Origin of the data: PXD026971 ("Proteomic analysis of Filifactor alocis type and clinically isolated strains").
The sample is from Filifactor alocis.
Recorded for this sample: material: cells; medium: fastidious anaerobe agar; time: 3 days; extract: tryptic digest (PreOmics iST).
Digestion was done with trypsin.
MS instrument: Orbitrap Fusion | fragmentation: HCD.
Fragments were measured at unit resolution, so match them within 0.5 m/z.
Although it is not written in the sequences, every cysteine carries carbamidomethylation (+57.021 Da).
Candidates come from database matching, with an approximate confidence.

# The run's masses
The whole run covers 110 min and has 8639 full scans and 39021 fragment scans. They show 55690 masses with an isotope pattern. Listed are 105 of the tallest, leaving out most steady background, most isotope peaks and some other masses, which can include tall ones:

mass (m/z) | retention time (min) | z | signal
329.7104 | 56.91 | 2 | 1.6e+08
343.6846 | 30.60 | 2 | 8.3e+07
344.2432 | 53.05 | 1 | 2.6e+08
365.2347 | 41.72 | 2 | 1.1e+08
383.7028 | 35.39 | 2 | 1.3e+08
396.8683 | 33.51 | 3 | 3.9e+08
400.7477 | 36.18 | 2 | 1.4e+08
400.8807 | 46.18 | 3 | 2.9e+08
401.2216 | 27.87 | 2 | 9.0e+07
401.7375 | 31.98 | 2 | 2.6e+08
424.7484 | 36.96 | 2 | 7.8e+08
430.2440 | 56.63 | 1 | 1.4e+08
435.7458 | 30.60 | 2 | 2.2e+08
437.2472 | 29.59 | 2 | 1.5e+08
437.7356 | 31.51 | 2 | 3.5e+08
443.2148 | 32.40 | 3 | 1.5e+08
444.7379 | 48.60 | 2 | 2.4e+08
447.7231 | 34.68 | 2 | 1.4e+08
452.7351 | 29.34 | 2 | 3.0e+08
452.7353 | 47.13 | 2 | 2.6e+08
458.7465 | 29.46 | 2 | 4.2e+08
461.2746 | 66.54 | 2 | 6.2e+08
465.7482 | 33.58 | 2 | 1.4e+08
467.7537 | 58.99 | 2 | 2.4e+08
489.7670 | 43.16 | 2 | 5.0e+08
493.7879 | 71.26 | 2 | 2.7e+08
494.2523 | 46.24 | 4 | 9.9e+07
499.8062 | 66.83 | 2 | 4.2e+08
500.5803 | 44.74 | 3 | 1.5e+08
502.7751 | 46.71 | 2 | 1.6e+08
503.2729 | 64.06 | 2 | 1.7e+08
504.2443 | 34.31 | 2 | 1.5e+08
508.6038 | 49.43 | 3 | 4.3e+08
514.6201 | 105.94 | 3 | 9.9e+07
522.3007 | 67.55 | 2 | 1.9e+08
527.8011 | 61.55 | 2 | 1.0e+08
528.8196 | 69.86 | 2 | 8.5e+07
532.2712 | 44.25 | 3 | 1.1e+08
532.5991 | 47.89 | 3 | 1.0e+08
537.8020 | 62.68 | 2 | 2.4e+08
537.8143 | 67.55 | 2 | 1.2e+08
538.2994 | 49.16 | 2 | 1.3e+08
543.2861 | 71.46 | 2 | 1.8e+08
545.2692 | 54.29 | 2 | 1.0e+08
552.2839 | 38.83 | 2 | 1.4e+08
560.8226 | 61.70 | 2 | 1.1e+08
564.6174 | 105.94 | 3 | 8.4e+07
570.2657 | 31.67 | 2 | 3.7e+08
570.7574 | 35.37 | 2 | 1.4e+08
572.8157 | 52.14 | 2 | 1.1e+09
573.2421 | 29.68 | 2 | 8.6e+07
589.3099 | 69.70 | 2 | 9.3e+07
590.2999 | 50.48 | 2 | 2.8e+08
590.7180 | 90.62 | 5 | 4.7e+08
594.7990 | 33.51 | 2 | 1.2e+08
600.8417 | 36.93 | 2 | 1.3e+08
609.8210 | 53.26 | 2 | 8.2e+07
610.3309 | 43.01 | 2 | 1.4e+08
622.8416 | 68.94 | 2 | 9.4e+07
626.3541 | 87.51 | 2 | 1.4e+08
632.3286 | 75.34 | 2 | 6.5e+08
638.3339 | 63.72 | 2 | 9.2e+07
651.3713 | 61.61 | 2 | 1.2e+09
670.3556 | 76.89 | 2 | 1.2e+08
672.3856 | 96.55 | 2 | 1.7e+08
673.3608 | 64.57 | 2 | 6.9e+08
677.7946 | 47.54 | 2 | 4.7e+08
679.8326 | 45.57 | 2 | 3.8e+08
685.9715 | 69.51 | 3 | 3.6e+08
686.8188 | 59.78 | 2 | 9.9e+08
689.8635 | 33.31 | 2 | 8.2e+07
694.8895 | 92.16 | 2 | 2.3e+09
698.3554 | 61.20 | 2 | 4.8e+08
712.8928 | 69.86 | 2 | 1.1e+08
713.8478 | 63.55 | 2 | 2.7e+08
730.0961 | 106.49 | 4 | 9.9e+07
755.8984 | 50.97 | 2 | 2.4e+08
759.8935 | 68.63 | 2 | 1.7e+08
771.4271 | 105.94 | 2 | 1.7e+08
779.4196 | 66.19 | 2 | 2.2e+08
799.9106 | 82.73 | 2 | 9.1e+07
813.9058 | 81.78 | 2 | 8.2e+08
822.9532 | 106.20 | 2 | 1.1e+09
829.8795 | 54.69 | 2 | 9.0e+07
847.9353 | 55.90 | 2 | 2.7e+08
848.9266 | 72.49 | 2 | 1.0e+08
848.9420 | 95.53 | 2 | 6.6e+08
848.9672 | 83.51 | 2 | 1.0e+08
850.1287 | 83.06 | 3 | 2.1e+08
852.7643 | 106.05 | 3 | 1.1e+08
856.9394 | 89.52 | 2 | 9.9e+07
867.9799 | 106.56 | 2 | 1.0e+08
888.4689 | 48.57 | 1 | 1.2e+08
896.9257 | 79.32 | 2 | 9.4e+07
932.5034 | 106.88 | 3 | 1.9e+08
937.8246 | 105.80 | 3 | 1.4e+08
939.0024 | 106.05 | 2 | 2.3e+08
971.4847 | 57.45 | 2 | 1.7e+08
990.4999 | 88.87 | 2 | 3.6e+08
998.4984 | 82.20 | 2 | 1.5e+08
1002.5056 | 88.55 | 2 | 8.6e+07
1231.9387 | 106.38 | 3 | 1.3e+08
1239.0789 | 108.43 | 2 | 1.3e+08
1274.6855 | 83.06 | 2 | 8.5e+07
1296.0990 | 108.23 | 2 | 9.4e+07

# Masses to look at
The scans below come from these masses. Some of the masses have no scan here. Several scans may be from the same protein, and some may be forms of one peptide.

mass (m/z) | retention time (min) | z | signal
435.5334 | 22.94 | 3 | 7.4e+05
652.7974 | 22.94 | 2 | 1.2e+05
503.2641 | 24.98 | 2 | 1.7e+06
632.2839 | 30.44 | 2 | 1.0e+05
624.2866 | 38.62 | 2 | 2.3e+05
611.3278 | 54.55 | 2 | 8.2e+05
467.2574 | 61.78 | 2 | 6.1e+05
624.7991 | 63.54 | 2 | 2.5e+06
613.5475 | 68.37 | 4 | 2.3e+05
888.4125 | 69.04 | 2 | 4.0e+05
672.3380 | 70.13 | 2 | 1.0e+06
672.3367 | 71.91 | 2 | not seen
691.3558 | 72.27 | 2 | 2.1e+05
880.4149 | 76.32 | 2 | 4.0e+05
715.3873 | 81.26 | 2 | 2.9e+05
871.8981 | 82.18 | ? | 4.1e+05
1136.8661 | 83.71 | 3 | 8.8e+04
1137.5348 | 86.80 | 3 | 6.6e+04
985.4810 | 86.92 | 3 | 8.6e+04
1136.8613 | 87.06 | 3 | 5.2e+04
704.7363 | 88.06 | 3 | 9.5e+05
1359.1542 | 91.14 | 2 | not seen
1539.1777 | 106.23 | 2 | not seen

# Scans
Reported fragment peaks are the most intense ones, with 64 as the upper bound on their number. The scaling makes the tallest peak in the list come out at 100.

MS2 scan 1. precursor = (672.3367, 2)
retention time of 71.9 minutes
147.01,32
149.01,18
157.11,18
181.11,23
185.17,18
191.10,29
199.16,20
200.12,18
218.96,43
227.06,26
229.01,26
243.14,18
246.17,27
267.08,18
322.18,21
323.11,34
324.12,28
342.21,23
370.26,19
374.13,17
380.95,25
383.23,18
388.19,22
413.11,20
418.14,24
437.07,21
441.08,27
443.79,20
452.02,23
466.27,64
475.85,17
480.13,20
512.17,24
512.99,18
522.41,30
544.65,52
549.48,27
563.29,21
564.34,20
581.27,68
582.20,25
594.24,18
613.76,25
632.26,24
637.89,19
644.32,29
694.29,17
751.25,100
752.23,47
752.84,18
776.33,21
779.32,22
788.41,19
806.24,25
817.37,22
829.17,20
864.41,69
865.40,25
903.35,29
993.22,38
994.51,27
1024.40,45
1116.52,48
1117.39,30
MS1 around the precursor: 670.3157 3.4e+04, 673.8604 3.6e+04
Ions assigned: 147.01 -> y1 | 246.17 -> y2 | 466.27 -> y4 | 581.27 -> y5 | 694.29 -> y6 | 751.25 -> y7 | 864.41 -> y8 | 1024.40 -> y9 | 594.24 -> y10^2 | 157.11 -> b2 | 480.13 -> b4 | 632.26 -> b6-18 | 582.20 -> y5 M+1 | 752.23 -> y7 M+1 | 865.40 -> y8 M+1
Proposed peptide: VGYCLGIDGYVK
Match confidence: 99%
Protein: DUF3783 domain-containing protein (HMPREF0389_00395, D6GS39)

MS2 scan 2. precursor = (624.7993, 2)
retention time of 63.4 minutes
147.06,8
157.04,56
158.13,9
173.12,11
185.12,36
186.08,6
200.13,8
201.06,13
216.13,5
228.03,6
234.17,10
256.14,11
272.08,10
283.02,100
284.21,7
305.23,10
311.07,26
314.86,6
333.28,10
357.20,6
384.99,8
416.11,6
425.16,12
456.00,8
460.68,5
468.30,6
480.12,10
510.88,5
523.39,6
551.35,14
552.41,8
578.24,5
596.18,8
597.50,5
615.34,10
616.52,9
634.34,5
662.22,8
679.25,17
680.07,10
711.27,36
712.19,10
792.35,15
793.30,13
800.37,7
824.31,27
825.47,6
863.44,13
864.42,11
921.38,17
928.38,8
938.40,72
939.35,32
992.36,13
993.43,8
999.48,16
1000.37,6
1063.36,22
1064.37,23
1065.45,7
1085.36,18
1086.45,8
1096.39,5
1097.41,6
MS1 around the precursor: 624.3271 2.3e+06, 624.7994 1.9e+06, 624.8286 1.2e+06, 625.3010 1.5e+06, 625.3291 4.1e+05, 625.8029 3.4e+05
Ions assigned: 147.06 -> y1 | 234.17 -> y2 | 305.23 -> y3 | 468.30 -> y4 | 596.18 -> y5 | 711.27 -> y6 | 824.31 -> y7 | 938.40 -> y8 | 311.07 -> b2 | 425.16 -> b3 | 216.13 -> y2-18 | 578.24 -> y5-18 | 921.38 -> y8-17 | 460.68 -> y8-18^2 | 283.02 -> a2 | 1085.36 -> b9-17 or y9 | 712.19 -> y6 M+1 | 825.47 -> y7 M+1 | 939.35 -> y8 M+1
Proposed peptide: YFNLDQYASK
Match confidence: 99%
Protein: DUF3783 domain-containing protein (HMPREF0389_00395, D6GS39)

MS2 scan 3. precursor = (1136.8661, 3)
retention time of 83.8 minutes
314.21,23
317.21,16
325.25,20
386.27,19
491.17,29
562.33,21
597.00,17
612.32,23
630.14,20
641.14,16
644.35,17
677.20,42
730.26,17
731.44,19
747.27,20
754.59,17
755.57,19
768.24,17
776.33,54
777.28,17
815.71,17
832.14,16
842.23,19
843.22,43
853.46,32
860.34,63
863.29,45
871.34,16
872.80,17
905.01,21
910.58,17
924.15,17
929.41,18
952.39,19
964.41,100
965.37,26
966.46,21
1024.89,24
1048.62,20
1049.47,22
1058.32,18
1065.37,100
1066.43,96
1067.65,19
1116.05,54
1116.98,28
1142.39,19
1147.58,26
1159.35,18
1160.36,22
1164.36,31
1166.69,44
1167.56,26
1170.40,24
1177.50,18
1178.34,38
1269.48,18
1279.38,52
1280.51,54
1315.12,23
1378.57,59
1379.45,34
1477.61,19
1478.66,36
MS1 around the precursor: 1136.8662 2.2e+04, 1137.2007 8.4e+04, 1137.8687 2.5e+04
Ions assigned: 491.17 -> y4 | 562.33 -> y5 | 677.20 -> y6 | 776.33 -> y7 | 863.29 -> y8 | 964.41 -> y9 | 1065.37 -> y10 | 1164.36 -> y11 | 1279.38 -> y12 | 1378.57 -> y13 | 1477.61 -> y14 | 1116.05 -> y22^2 | 1166.69 -> y23^2 | 747.27 -> b7 | 860.34 -> b8 | 1177.50 -> b11 | 842.23 -> b8-18 | 843.22 -> b8-17 | 1058.32 -> b10-18 | 1159.35 -> b11-18 | 1160.36 -> b11-17 | 777.28 -> y7 M+1 | 965.37 -> y9 M+1 | 1379.45 -> y13 M+1
Proposed peptide: VSDENSDISETPINGESGVVVDVTTSVDASEQK with an M+1 precursor
Match confidence: 95%
Protein: ATP-dependent zinc metalloprotease FtsH (ftsH, D6GSH1)

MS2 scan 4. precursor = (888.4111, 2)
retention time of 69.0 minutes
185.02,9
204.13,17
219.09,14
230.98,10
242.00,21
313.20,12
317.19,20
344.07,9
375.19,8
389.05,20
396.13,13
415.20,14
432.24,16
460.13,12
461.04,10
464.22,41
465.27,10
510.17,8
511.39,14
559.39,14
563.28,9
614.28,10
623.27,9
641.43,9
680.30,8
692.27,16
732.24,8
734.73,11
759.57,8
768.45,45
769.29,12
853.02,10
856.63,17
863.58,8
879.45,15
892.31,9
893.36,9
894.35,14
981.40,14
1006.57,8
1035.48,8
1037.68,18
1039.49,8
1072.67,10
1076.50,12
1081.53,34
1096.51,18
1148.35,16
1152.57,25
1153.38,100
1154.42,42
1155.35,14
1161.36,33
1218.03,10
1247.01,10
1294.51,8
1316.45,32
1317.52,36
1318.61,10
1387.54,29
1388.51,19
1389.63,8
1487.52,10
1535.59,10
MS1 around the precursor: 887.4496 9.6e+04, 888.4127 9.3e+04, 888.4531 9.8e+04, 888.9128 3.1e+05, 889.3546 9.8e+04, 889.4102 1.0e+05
Ions assigned: 204.13 -> y2 | 317.19 -> y3 | 464.22 -> y4 | 563.28 -> y5 | 692.27 -> y6 | 894.35 -> y8 | 981.40 -> y9 | 1096.51 -> y10 | 1153.38 -> y11 | 1316.45 -> y12 | 1387.54 -> y13 | 242.00 -> b3 | 389.05 -> b4 | 460.13 -> b5 | 623.27 -> b6 | 680.30 -> b7 | 759.57 -> y14-17^2 | 1294.51 -> b13-18 | 432.24 -> a5 | 879.45 -> prec-18^2 | 465.27 -> y4 M+1 | 1154.42 -> y11 M+1 | 1388.51 -> y13 M+1
Proposed peptide: LGAM[Oxidation]AYGDSSDEVFLGK
Match confidence: 99%
Protein: ATP-dependent zinc metalloprotease FtsH (ftsH, D6GSH1)

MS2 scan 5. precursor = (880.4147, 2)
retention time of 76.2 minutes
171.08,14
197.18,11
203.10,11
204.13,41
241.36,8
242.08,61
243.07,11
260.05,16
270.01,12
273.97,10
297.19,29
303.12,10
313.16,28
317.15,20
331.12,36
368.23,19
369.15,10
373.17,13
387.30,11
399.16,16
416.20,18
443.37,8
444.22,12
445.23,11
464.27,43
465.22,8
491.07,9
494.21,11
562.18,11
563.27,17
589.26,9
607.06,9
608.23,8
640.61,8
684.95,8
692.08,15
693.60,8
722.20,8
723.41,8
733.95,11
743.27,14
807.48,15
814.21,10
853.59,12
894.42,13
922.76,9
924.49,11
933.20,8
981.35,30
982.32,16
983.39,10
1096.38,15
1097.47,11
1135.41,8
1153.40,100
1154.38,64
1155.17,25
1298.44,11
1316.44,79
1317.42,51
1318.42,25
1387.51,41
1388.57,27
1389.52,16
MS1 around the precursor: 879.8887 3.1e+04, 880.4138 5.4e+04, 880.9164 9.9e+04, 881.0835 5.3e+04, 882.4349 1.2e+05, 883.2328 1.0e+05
Relative to scan 4, this peptide measures about 15.99 Da lighter. Shared peaks include that scan's y5, y6, y8, y9, y10, y11, y12 and y13. Moved by the same mass: that scan's b4 to 373.17, b5 to 444.22, b6 to 607.06.
Ions assigned: 204.13 -> y2 | 317.15 -> y3 | 464.27 -> y4 | 563.27 -> y5 | 692.08 -> y6 | 807.48 -> y7 | 894.42 -> y8 | 981.35 -> y9 | 1096.38 -> y10 | 1153.40 -> y11 | 1316.44 -> y12 | 1387.51 -> y13 | 171.08 -> b2 | 242.08 -> b3 | 373.17 -> b4 | 444.22 -> b5 | 607.06 -> b6 | 722.20 -> b14^2 | 1135.41 -> y11-18 | 1298.44 -> y12-18 | 589.26 -> b6-18 | 416.20 -> a5 | 465.22 -> y4 M+1 | 982.32 -> y9 M+1 | 1097.47 -> y10 M+1 | 1154.38 -> y11 M+1 | 1317.42 -> y12 M+1 | 1388.57 -> y13 M+1
Proposed peptide: LGAMAYGDSSDEVFLGK
Match confidence: 99%
Protein: ATP-dependent zinc metalloprotease FtsH (ftsH, D6GSH1)

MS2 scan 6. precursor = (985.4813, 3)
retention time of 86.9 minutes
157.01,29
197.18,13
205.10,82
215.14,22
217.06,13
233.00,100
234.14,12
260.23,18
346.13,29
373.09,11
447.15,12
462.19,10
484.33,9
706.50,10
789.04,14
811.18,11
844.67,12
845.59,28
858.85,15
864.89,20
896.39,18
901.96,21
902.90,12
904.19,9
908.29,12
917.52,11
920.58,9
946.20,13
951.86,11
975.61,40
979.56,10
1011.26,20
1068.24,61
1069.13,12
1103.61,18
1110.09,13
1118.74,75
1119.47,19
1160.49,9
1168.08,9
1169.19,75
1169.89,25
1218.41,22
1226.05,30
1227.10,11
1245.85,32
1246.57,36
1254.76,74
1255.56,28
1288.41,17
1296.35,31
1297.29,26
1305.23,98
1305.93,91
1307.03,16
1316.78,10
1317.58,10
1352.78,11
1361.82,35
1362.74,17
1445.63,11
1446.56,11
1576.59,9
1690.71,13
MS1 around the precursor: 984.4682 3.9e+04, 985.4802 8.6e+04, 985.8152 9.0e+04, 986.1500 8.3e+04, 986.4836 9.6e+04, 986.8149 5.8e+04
Ions assigned: 260.23 -> y2 | 1103.61 -> y9 | 1316.78 -> y11 | 1445.63 -> y12 | 1576.59 -> y13 | 789.04 -> y13^2 | 901.96 -> y15^2 | 975.61 -> y16^2 | 1011.26 -> y17^2 | 1068.24 -> y18^2 | 1118.74 -> y19^2 | 1169.19 -> y20^2 | 1226.05 -> y21^2 | 1254.76 -> y22^2 | 1305.23 -> y23^2 | 1361.82 -> y24^2 | 908.29 -> y24^3 | 951.86 -> y25^3 | 233.00 -> b2 | 346.13 -> b3 | 447.15 -> b4 | 1352.78 -> y24-18^2 | 215.14 -> b2-18 | 205.10 -> a2 | 845.59 -> y14^2 or y7 | 917.52 -> b17-18^2 or b9-17 | 979.56 -> prec-18^3 | 1446.56 -> y12 M+1
Proposed peptide: TMITGNTTNAFLIMENVEEGRENELK
Match confidence: 99%
Protein: B3/4 domain protein (HMPREF0389_00914, D6GQD9)

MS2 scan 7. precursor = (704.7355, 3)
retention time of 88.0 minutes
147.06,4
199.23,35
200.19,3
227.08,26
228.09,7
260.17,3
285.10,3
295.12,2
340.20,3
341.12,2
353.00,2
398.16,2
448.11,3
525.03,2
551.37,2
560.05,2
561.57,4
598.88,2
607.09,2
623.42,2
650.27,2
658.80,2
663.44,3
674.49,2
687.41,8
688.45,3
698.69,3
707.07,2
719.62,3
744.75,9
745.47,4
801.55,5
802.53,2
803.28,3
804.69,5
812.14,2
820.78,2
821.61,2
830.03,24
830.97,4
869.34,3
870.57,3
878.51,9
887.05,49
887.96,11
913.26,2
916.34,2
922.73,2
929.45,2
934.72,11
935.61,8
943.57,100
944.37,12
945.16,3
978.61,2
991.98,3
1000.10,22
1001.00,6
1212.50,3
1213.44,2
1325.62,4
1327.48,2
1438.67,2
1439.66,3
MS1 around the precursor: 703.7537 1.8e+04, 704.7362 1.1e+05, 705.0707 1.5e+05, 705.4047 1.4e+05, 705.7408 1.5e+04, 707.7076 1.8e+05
Ions assigned: 147.06 -> y1 | 260.17 -> y2 | 448.11 -> y4 | 561.57 -> y5 | 803.28 -> y7 | 658.80 -> y11^2 | 687.41 -> y12^2 | 744.75 -> y13^2 | 801.55 -> y14^2 | 830.03 -> y15^2 | 887.05 -> y16^2 | 943.57 -> y17^2 | 1000.10 -> y18^2 | 227.08 -> b2 | 340.20 -> b3 | 1438.67 -> b13 | 934.72 -> y17-18^2 | 199.23 -> a2 | 698.69 -> prec-18^3
Proposed peptide: ILLNGIDGIREDEIISTLK
Match confidence: 99%
Protein: DUF3783 domain-containing protein (HMPREF0389_00395, D6GS39)

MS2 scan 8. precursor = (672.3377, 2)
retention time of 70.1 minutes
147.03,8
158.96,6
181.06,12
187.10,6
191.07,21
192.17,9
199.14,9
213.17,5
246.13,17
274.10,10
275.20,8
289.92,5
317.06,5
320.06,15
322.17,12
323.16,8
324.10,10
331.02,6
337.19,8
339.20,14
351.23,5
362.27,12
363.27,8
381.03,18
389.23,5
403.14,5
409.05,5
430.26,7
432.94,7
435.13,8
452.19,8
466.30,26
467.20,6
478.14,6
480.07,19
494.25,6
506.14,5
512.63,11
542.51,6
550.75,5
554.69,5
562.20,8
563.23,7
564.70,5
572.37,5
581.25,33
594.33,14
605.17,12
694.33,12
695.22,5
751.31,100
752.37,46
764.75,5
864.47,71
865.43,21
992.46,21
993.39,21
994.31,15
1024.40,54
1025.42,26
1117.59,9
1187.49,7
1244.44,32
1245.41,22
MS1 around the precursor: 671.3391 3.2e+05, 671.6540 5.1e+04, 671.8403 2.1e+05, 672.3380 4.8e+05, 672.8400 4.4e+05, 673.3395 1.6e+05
The same precursor as scan 1, but 2 min earlier. The peaks in common include that scan's y2, y4, y5, y6, y7, y8, y9 and y10^2.
Ions assigned: 147.03 -> y1 | 246.13 -> y2 | 409.05 -> y3 | 466.30 -> y4 | 581.25 -> y5 | 694.33 -> y6 | 751.31 -> y7 | 864.47 -> y8 | 1024.40 -> y9 | 512.63 -> y9^2 | 1187.49 -> y10 | 594.33 -> y10^2 | 1244.44 -> y11 | 320.06 -> b3 | 480.07 -> b4 | 452.19 -> a4 | 467.20 -> y4 M+1 | 695.22 -> y6 M+1 | 752.37 -> y7 M+1 | 865.43 -> y8 M+1 | 1025.42 -> y9 M+1 | 1245.41 -> y11 M+1
Proposed peptide: VGYCLGIDGYVK
Match confidence: 99%
Protein: DUF3783 domain-containing protein (HMPREF0389_00395, D6GS39)

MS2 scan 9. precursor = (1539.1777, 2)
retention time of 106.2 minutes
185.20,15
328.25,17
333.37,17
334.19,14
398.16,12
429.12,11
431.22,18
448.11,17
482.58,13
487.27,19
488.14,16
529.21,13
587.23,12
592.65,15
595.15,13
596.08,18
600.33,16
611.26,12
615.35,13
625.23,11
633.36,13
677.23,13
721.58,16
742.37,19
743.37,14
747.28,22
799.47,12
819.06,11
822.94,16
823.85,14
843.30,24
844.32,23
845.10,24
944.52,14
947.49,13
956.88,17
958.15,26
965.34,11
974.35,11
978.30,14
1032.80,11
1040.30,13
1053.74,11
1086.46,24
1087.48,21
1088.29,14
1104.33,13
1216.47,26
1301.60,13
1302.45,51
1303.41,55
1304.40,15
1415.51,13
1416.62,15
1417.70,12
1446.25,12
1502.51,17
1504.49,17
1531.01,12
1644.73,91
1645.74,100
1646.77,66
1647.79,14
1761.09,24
Ions assigned: 448.11 -> y4 | 595.15 -> y5 | 742.37 -> y6 | 958.15 -> y8 | 1302.45 -> y12 | 1415.51 -> y13 | 1502.51 -> y14 | 747.28 -> b7 | 974.35 -> b9 | 431.22 -> y4-17 | 615.35 -> b6-17 | 1644.73 -> b15-18 | 1645.74 -> b15-17 | 333.37 -> y3 or b3 | 843.30 -> y7 or b8-17 | 1086.46 -> y10 or b10-17 | 1646.77 -> b15-17 M+1
Proposed peptide: AFNGELDLNEDVEESISEGADTFFDGEK
Match confidence: 99%
Protein: ATP-dependent zinc metalloprotease FtsH (ftsH, D6GSH1)

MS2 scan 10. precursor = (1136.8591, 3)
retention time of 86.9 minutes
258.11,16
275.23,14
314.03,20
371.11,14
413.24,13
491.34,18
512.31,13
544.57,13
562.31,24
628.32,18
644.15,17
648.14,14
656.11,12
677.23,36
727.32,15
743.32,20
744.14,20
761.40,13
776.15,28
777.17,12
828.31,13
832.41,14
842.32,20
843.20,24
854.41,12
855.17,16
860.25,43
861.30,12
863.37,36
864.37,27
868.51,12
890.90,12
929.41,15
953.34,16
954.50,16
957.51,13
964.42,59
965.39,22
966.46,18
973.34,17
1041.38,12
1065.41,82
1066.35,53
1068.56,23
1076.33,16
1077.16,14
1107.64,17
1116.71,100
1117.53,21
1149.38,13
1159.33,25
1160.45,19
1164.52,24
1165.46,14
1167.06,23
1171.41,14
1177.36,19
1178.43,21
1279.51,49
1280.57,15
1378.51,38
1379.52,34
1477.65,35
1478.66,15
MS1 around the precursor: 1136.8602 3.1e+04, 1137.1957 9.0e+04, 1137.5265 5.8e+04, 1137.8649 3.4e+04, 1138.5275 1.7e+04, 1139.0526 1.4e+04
Ions assigned: 275.23 -> y2 | 562.31 -> y5 | 677.23 -> y6 | 776.15 -> y7 | 863.37 -> y8 | 964.42 -> y9 | 1065.41 -> y10 | 1164.52 -> y11 | 1279.51 -> y12 | 1378.51 -> y13 | 1477.65 -> y14 | 1116.71 -> y22^2 | 1167.06 -> y23^2 | 860.25 -> b8 | 1076.33 -> b10 | 1177.36 -> b11 | 258.11 -> y2-17 | 1107.64 -> y22-18^2 | 842.32 -> b8-18 | 1159.33 -> b11-18 | 957.51 -> b19-18^2 | 1149.38 -> a11 | 777.17 -> y7 M+1 | 861.30 -> b8 M+1 | 965.39 -> y9 M+1 | 1066.35 -> y10 M+1 | 1077.16 -> b10 M+1 | 1160.45 -> b11-18 M+1 | 1165.46 -> y11 M+1 | 1280.57 -> y12 M+1 | 1379.52 -> y13 M+1 | 1478.66 -> y14 M+1
Proposed peptide: VSDENSDISETPIN[Deamidated]GESGVVVDVTTSVDASEQK
Match confidence: 90%
Protein: ATP-dependent zinc metalloprotease FtsH (ftsH, D6GSH1)

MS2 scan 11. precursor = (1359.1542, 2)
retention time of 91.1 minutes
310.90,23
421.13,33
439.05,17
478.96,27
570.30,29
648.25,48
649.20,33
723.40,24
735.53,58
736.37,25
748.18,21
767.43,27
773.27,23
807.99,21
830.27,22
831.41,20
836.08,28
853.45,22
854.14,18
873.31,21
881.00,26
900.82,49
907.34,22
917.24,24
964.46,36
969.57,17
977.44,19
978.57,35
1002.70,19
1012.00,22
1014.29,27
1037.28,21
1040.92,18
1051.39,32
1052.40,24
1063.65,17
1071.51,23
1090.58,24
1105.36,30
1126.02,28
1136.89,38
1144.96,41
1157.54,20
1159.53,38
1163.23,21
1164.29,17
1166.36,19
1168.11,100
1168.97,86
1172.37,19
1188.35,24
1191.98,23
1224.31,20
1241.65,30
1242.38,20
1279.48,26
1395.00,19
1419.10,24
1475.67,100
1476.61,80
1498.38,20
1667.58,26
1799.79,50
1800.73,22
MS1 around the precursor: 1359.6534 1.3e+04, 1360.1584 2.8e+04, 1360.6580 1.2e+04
Ions assigned: -
Proposed peptide: no reliable match

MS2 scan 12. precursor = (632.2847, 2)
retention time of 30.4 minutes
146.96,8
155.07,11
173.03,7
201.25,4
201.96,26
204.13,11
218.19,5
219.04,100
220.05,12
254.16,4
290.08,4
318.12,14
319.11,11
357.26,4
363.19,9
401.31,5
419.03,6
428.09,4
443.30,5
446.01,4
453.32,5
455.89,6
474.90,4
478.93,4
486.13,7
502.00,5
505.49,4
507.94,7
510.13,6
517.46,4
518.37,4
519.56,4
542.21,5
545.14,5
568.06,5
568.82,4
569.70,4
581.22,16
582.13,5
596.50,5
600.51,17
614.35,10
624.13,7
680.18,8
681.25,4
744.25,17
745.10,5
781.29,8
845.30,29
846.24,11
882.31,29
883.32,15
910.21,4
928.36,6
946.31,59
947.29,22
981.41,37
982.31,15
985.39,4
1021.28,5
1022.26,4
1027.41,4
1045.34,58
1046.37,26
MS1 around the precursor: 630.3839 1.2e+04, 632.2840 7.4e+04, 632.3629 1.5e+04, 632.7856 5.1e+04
Ions assigned: 146.96 -> y1 | 363.19 -> y3 | 510.13 -> y4 | 581.22 -> y5 | 744.25 -> y6 | 845.30 -> y7 | 946.31 -> y8 | 1045.34 -> y9 | 219.04 -> b2 | 318.12 -> b3 | 419.03 -> b4 | 928.36 -> y8-18 | 1027.41 -> y9-18 | 201.96 -> b2-17 | 290.08 -> a3 | 582.13 -> y5 M+1 | 745.10 -> y6 M+1 | 846.24 -> y7 M+1 | 947.29 -> y8 M+1 | 1046.37 -> y9 M+1
Proposed peptide: AM[Oxidation]VTTYAM[Oxidation]TDK
Match confidence: 99%
Protein: ATP-dependent zinc metalloprotease FtsH (ftsH, D6GSH1)

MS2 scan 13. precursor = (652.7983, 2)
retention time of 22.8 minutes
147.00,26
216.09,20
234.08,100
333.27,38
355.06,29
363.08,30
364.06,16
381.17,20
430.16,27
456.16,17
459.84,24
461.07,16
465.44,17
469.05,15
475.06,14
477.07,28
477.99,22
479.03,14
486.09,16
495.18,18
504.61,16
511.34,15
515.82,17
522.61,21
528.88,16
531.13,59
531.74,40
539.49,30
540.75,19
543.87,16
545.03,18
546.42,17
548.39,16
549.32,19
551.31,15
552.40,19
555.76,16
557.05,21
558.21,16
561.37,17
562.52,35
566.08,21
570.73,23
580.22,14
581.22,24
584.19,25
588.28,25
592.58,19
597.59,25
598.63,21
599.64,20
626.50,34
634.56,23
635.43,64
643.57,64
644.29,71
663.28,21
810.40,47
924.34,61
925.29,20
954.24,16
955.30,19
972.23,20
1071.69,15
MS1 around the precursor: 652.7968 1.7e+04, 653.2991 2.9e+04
Ions assigned: 147.00 -> y1 | 234.08 -> y2 | 333.27 -> y3 | 663.28 -> y6 | 810.40 -> y7 | 924.34 -> y8 | 531.13 -> y9^2 | 588.28 -> y10^2 | 381.17 -> b3 | 495.18 -> b4 | 972.23 -> b8 | 430.16 -> y4-18 | 363.08 -> b3-18 | 477.07 -> b4-18 | 954.24 -> b8-18 | 955.30 -> b8-17 | 216.09 -> a2 or y2-18 | 643.57 -> prec-18^2 | 925.29 -> y8 M+1
Proposed peptide: ENHNFSQDVSK
Match confidence: 99%
Protein: DUF3783 domain-containing protein (HMPREF0389_00395, D6GS39)

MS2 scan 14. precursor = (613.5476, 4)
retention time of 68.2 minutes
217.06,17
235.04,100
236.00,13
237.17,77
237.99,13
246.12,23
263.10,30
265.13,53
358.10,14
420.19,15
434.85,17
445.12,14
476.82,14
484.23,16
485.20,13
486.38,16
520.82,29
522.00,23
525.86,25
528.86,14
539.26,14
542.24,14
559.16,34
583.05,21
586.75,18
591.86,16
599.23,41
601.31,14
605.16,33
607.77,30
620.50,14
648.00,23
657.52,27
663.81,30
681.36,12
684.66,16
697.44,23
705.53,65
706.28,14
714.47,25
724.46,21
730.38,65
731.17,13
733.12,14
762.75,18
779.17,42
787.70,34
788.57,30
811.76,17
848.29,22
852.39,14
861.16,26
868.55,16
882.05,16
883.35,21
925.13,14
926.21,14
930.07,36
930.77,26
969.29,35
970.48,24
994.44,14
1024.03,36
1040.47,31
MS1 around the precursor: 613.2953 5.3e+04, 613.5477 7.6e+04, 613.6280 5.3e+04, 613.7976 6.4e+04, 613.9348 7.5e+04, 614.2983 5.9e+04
Ions assigned: 969.29 -> y8 | 1040.47 -> y9 | 520.82 -> y9^2 | 930.07 -> y16^2 | 730.38 -> y19^3 | 263.10 -> b2 | 484.23 -> b8^2 | 706.28 -> b12^2 | 697.44 -> b12-18^2 | 235.04 -> a2 | 970.48 -> y8 M+1
Proposed peptide: DFTTKPNYSEEVASQIDHEIK
Match confidence: 80%
Next best: something unlisted 20%
Protein: ATP-dependent zinc metalloprotease FtsH (ftsH, D6GSH1), if the peptide is right

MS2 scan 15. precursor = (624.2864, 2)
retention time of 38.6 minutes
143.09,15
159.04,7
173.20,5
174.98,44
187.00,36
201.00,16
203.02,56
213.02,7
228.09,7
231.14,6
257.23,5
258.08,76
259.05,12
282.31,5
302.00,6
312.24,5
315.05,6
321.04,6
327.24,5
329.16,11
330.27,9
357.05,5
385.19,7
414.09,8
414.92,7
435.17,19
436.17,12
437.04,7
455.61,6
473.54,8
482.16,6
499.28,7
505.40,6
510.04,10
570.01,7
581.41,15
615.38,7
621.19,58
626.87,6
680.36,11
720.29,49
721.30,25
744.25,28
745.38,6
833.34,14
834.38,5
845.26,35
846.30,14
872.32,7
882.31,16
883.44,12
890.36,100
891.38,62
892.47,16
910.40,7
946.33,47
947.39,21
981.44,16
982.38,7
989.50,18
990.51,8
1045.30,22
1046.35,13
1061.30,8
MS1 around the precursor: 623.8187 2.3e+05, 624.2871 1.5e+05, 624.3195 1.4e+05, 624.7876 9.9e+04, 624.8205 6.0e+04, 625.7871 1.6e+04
Compared with scan 12, this peptide measures about 16.00 Da lighter. Shared peaks include scan 12's y4, y6, y7, y8 and y9. Shifted by that mass: that scan's b2 to 203.02, b3 to 302.00.
Ions assigned: 510.04 -> y4 | 744.25 -> y6 | 845.26 -> y7 | 946.33 -> y8 | 1045.30 -> y9 | 203.02 -> b2 | 302.00 -> b3 | 414.09 -> y7-18^2 | 385.19 -> b4-18 | 720.29 -> b7-18 | 174.98 -> a2 | 615.38 -> prec-18^2 | 721.30 -> b7-18 M+1 | 745.38 -> y6 M+1 | 846.30 -> y7 M+1 | 947.39 -> y8 M+1 | 1046.35 -> y9 M+1
Proposed peptide: AMVTTYAM[Oxidation]TDK
Match confidence: 99%
Protein: ATP-dependent zinc metalloprotease FtsH (ftsH, D6GSH1)

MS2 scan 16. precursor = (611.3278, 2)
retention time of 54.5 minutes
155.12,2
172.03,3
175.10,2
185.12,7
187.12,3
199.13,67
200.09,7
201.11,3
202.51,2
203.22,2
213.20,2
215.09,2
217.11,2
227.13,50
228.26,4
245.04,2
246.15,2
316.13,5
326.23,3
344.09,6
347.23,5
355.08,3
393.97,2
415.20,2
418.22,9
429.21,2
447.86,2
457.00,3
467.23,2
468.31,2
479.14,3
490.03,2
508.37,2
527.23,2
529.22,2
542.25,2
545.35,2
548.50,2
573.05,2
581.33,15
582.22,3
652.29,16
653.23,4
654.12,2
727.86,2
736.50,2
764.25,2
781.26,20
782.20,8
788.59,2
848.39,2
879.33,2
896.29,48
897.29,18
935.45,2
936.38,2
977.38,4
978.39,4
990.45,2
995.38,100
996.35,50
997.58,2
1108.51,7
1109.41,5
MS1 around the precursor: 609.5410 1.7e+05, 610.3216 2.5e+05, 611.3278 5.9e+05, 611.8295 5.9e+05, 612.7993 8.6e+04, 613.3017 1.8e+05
Ions assigned: 175.10 -> y1 | 347.23 -> y3 | 418.22 -> y4 | 581.33 -> y5 | 652.29 -> y6 | 781.26 -> y7 | 896.29 -> y8 | 995.38 -> y9 | 1108.51 -> y10 | 227.13 -> b2 | 326.23 -> b3 | 977.38 -> y9-18 | 199.13 -> a2 | 582.22 -> y5 M+1 | 653.23 -> y6 M+1 | 782.20 -> y7 M+1 | 897.29 -> y8 M+1 | 996.35 -> y9 M+1 | 1109.41 -> y10 M+1
Proposed peptide: IIVDEAYATAR
Match confidence: 99%
Protein: ATP-dependent zinc metalloprotease FtsH (ftsH, D6GSH1)

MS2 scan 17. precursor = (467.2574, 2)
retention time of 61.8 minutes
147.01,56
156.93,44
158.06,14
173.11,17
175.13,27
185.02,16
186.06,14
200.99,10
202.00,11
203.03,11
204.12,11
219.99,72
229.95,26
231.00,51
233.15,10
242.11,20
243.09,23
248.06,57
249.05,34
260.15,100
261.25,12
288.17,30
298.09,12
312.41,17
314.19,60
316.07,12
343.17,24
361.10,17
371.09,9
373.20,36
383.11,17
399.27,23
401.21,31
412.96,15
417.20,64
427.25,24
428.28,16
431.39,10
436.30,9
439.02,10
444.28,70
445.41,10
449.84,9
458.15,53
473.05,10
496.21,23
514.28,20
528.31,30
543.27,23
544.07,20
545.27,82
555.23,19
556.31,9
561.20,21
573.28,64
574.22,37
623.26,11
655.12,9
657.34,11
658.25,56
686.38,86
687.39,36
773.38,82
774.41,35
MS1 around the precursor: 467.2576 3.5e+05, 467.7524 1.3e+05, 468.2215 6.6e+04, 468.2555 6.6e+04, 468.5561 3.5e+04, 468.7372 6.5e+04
Ions assigned: 147.01 -> y1 | 260.15 -> y2 | 373.20 -> y3 | 444.28 -> y4 | 573.28 -> y5 | 686.38 -> y6 | 773.38 -> y7 | 248.06 -> b2 | 361.10 -> b3 | 561.20 -> b5 | 242.11 -> y2-18 | 243.09 -> y2-17 | 427.25 -> y4-17 | 229.95 -> b2-18 | 343.17 -> b3-18 | 219.99 -> a2 | 458.15 -> prec-18^2 | 445.41 -> y4 M+1 | 687.39 -> y6 M+1 | 774.41 -> y7 M+1
Proposed peptide: CSIEALLK
Match confidence: 99%
Protein: B3/4 domain protein (HMPREF0389_00914, D6GQD9)

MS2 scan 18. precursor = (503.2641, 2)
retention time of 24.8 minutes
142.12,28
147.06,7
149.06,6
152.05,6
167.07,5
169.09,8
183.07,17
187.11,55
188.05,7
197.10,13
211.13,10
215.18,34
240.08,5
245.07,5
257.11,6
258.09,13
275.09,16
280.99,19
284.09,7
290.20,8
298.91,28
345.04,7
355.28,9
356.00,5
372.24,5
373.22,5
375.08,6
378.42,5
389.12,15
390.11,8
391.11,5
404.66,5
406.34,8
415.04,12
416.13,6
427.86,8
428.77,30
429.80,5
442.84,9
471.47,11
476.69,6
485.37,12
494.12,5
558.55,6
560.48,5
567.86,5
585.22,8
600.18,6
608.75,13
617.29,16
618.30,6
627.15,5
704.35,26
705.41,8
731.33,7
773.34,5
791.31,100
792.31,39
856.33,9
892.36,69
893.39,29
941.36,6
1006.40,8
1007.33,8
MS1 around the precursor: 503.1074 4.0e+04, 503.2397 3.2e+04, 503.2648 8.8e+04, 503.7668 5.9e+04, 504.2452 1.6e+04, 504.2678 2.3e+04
Ions assigned: 147.06 -> y1 | 275.09 -> y2 | 704.35 -> y6 | 791.31 -> y7 | 892.36 -> y8 | 215.18 -> b2 | 731.33 -> b7 | 257.11 -> y2-18 | 258.09 -> y2-17 | 773.34 -> y7-18 | 197.10 -> b2-18 | 284.09 -> b3-18 | 187.11 -> a2 | 389.12 -> y3 or b4 | 617.29 -> y5 or b6 | 705.41 -> y6 M+1 | 792.31 -> y7 M+1 | 893.39 -> y8 M+1
Proposed peptide: ITSSDLNQK
Match confidence: 99%
Protein: DUF3783 domain-containing protein (HMPREF0389_00395, D6GS39)

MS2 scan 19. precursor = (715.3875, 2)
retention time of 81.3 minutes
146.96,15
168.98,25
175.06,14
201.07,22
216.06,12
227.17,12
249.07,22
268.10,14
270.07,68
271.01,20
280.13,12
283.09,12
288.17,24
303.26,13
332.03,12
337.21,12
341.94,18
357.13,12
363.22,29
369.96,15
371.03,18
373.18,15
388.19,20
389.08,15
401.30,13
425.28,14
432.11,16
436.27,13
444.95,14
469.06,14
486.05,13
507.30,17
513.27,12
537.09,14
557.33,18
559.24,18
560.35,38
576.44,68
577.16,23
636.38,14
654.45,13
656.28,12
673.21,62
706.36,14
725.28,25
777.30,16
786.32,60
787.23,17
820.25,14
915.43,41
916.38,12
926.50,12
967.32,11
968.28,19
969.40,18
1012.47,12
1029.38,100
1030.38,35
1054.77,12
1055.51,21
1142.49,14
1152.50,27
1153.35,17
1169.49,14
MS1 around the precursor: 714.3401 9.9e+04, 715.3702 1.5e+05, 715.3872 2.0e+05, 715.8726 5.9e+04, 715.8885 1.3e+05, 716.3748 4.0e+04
Ions assigned: 303.26 -> y2 | 432.11 -> y3 | 560.35 -> y4 | 673.21 -> y5 | 786.32 -> y6 | 915.43 -> y7 | 1029.38 -> y8 | 1142.49 -> y9 | 288.17 -> b3 | 401.30 -> b4 | 656.28 -> y5-17 | 1012.47 -> y8-17 | 270.07 -> b3-18 | 146.96 -> a2 | 373.18 -> a4 | 175.06 -> y1 or b2 | 706.36 -> prec-18^2 | 787.23 -> y6 M+1 | 916.38 -> y7 M+1 | 1030.38 -> y8 M+1
Proposed peptide: SSLLNEILQEQR
Match confidence: 99%
Protein: tRNA modification GTPase MnmE (mnmE, D6GT08)

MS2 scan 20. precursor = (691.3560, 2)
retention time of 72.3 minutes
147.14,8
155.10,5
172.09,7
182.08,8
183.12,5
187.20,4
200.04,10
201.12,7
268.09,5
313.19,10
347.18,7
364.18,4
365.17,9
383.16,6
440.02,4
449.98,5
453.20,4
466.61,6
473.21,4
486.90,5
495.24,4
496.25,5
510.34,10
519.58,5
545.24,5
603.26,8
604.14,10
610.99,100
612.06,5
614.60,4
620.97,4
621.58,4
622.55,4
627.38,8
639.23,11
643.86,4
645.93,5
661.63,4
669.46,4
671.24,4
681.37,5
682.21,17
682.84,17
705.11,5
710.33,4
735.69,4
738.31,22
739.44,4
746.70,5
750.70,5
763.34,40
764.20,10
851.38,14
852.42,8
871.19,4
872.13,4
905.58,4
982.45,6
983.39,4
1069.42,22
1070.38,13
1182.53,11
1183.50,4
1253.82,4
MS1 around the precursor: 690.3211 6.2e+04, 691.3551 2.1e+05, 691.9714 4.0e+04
Ions assigned: 147.14 -> y1 | 347.18 -> y3 | 510.34 -> y4 | 639.23 -> y5 | 738.31 -> y6 | 851.38 -> y7 | 982.45 -> y8 | 1069.42 -> y9 | 1182.53 -> y10 | 627.38 -> y11^2 | 200.04 -> b2 | 313.19 -> b3 | 182.08 -> b2-18 | 383.16 -> b4-17 | 172.09 -> a2 | 682.21 -> prec-18^2 | 739.44 -> y6 M+1 | 852.42 -> y7 M+1 | 983.39 -> y8 M+1 | 1070.38 -> y9 M+1 | 1183.50 -> y10 M+1
Proposed peptide: QAISMIVEYAEK
Match confidence: 99%
Protein: B3/4 domain protein (HMPREF0389_00914, D6GQD9)

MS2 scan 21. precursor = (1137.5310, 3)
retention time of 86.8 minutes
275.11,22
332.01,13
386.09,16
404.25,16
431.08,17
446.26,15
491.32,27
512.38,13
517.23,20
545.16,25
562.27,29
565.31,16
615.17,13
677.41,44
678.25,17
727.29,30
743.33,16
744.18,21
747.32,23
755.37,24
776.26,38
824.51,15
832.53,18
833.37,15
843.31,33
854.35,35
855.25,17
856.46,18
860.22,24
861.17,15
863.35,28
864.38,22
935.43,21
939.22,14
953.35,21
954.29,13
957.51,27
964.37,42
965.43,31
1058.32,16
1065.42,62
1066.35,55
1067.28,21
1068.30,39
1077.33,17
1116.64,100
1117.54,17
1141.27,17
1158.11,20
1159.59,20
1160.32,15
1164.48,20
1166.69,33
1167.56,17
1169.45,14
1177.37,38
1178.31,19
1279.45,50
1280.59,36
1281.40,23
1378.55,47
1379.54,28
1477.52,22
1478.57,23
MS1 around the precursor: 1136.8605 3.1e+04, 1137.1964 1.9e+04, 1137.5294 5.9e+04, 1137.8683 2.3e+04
Ions assigned: 275.11 -> y2 | 404.25 -> y3 | 562.27 -> y5 | 677.41 -> y6 | 776.26 -> y7 | 863.35 -> y8 | 964.37 -> y9 | 1065.42 -> y10 | 1164.48 -> y11 | 1279.45 -> y12 | 1378.55 -> y13 | 1477.52 -> y14 | 1068.30 -> y21^2 | 1116.64 -> y22^2 | 431.08 -> b4 | 545.16 -> b5 | 747.32 -> b7 | 860.22 -> b8 | 1177.37 -> b11 | 386.09 -> y3-18 | 1158.11 -> y23-18^2 | 615.17 -> b6-17 | 843.31 -> b8-17 | 1058.32 -> b10-18 | 1160.32 -> b11-17 | 957.51 -> b19-18^2 | 678.25 -> y6 M+1 | 861.17 -> b8 M+1 | 965.43 -> y9 M+1 | 1178.31 -> b11 M+1 | 1280.59 -> y12 M+1 | 1379.54 -> y13 M+1 | 1478.57 -> y14 M+1
Proposed peptide: VSDENSDISETPIN[Deamidated]GESGVVVDVTTSVDASEQK with an M+2 precursor
Match confidence: 90%
Protein: ATP-dependent zinc metalloprotease FtsH (ftsH, D6GSH1)

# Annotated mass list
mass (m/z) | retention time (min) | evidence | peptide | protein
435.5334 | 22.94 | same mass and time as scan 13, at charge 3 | ENHNFSQDVSK | DUF3783 domain-containing protein (D6GS39)
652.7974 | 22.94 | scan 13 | ENHNFSQDVSK | DUF3783 domain-containing protein (D6GS39)
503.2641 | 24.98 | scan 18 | ITSSDLNQK | DUF3783 domain-containing protein (D6GS39)
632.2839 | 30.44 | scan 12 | AM[Oxidation]VTTYAM[Oxidation]TDK | ftsH
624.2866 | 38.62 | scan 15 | AMVTTYAM[Oxidation]TDK | ftsH
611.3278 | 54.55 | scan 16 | IIVDEAYATAR | ftsH
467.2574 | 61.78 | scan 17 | CSIEALLK | B3/4 domain protein (D6GQD9)
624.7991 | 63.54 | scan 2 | YFNLDQYASK | DUF3783 domain-containing protein (D6GS39)
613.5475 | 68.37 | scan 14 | DFTTKPNYSEEVASQIDHEIK (uncertain) | ftsH, if the peptide is right
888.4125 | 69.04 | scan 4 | LGAM[Oxidation]AYGDSSDEVFLGK | ftsH
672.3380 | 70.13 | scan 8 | VGYCLGIDGYVK | DUF3783 domain-containing protein (D6GS39)
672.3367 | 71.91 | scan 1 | VGYCLGIDGYVK | DUF3783 domain-containing protein (D6GS39)
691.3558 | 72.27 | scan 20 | QAISMIVEYAEK | B3/4 domain protein (D6GQD9)
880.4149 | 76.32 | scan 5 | LGAMAYGDSSDEVFLGK | ftsH
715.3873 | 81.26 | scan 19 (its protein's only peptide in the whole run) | SSLLNEILQEQR | mnmE (rests on one peptide)
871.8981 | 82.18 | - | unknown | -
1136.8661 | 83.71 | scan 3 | VSDENSDISETPINGESGVVVDVTTSVDASEQK with an M+1 precursor | ftsH
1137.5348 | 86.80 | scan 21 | VSDENSDISETPIN[Deamidated]GESGVVVDVTTSVDASEQK with an M+2 precursor | ftsH
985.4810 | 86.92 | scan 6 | TMITGNTTNAFLIMENVEEGRENELK | B3/4 domain protein (D6GQD9)
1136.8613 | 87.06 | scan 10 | VSDENSDISETPIN[Deamidated]GESGVVVDVTTSVDASEQK | ftsH
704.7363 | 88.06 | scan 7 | ILLNGIDGIREDEIISTLK | DUF3783 domain-containing protein (D6GS39)
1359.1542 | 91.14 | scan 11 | unknown | -
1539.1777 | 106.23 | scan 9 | AFNGELDLNEDVEESISEGADTFFDGEK | ftsH

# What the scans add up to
- Scans 1, 2, 7, 8, 13 and 18: 5 peptides of DUF3783 domain-containing protein (HMPREF0389_00395, D6GS39). These scans cover residues 4-64 of its 129 residues.
- Scans 3, 4, 5, 9, 10, 12, 15, 16 and 21: 5 peptides of ATP-dependent zinc metalloprotease FtsH (ftsH, D6GSH1). These scans cover residues 511-538, 560-570, 601-628 and 634-666 of its 666 residues. Scan 14 may belong here too.
- Scans 6, 17 and 20: 3 peptides of B3/4 domain protein (HMPREF0389_00914, D6GQD9). These scans cover residues 81-88 and 177-214 of its 234 residues.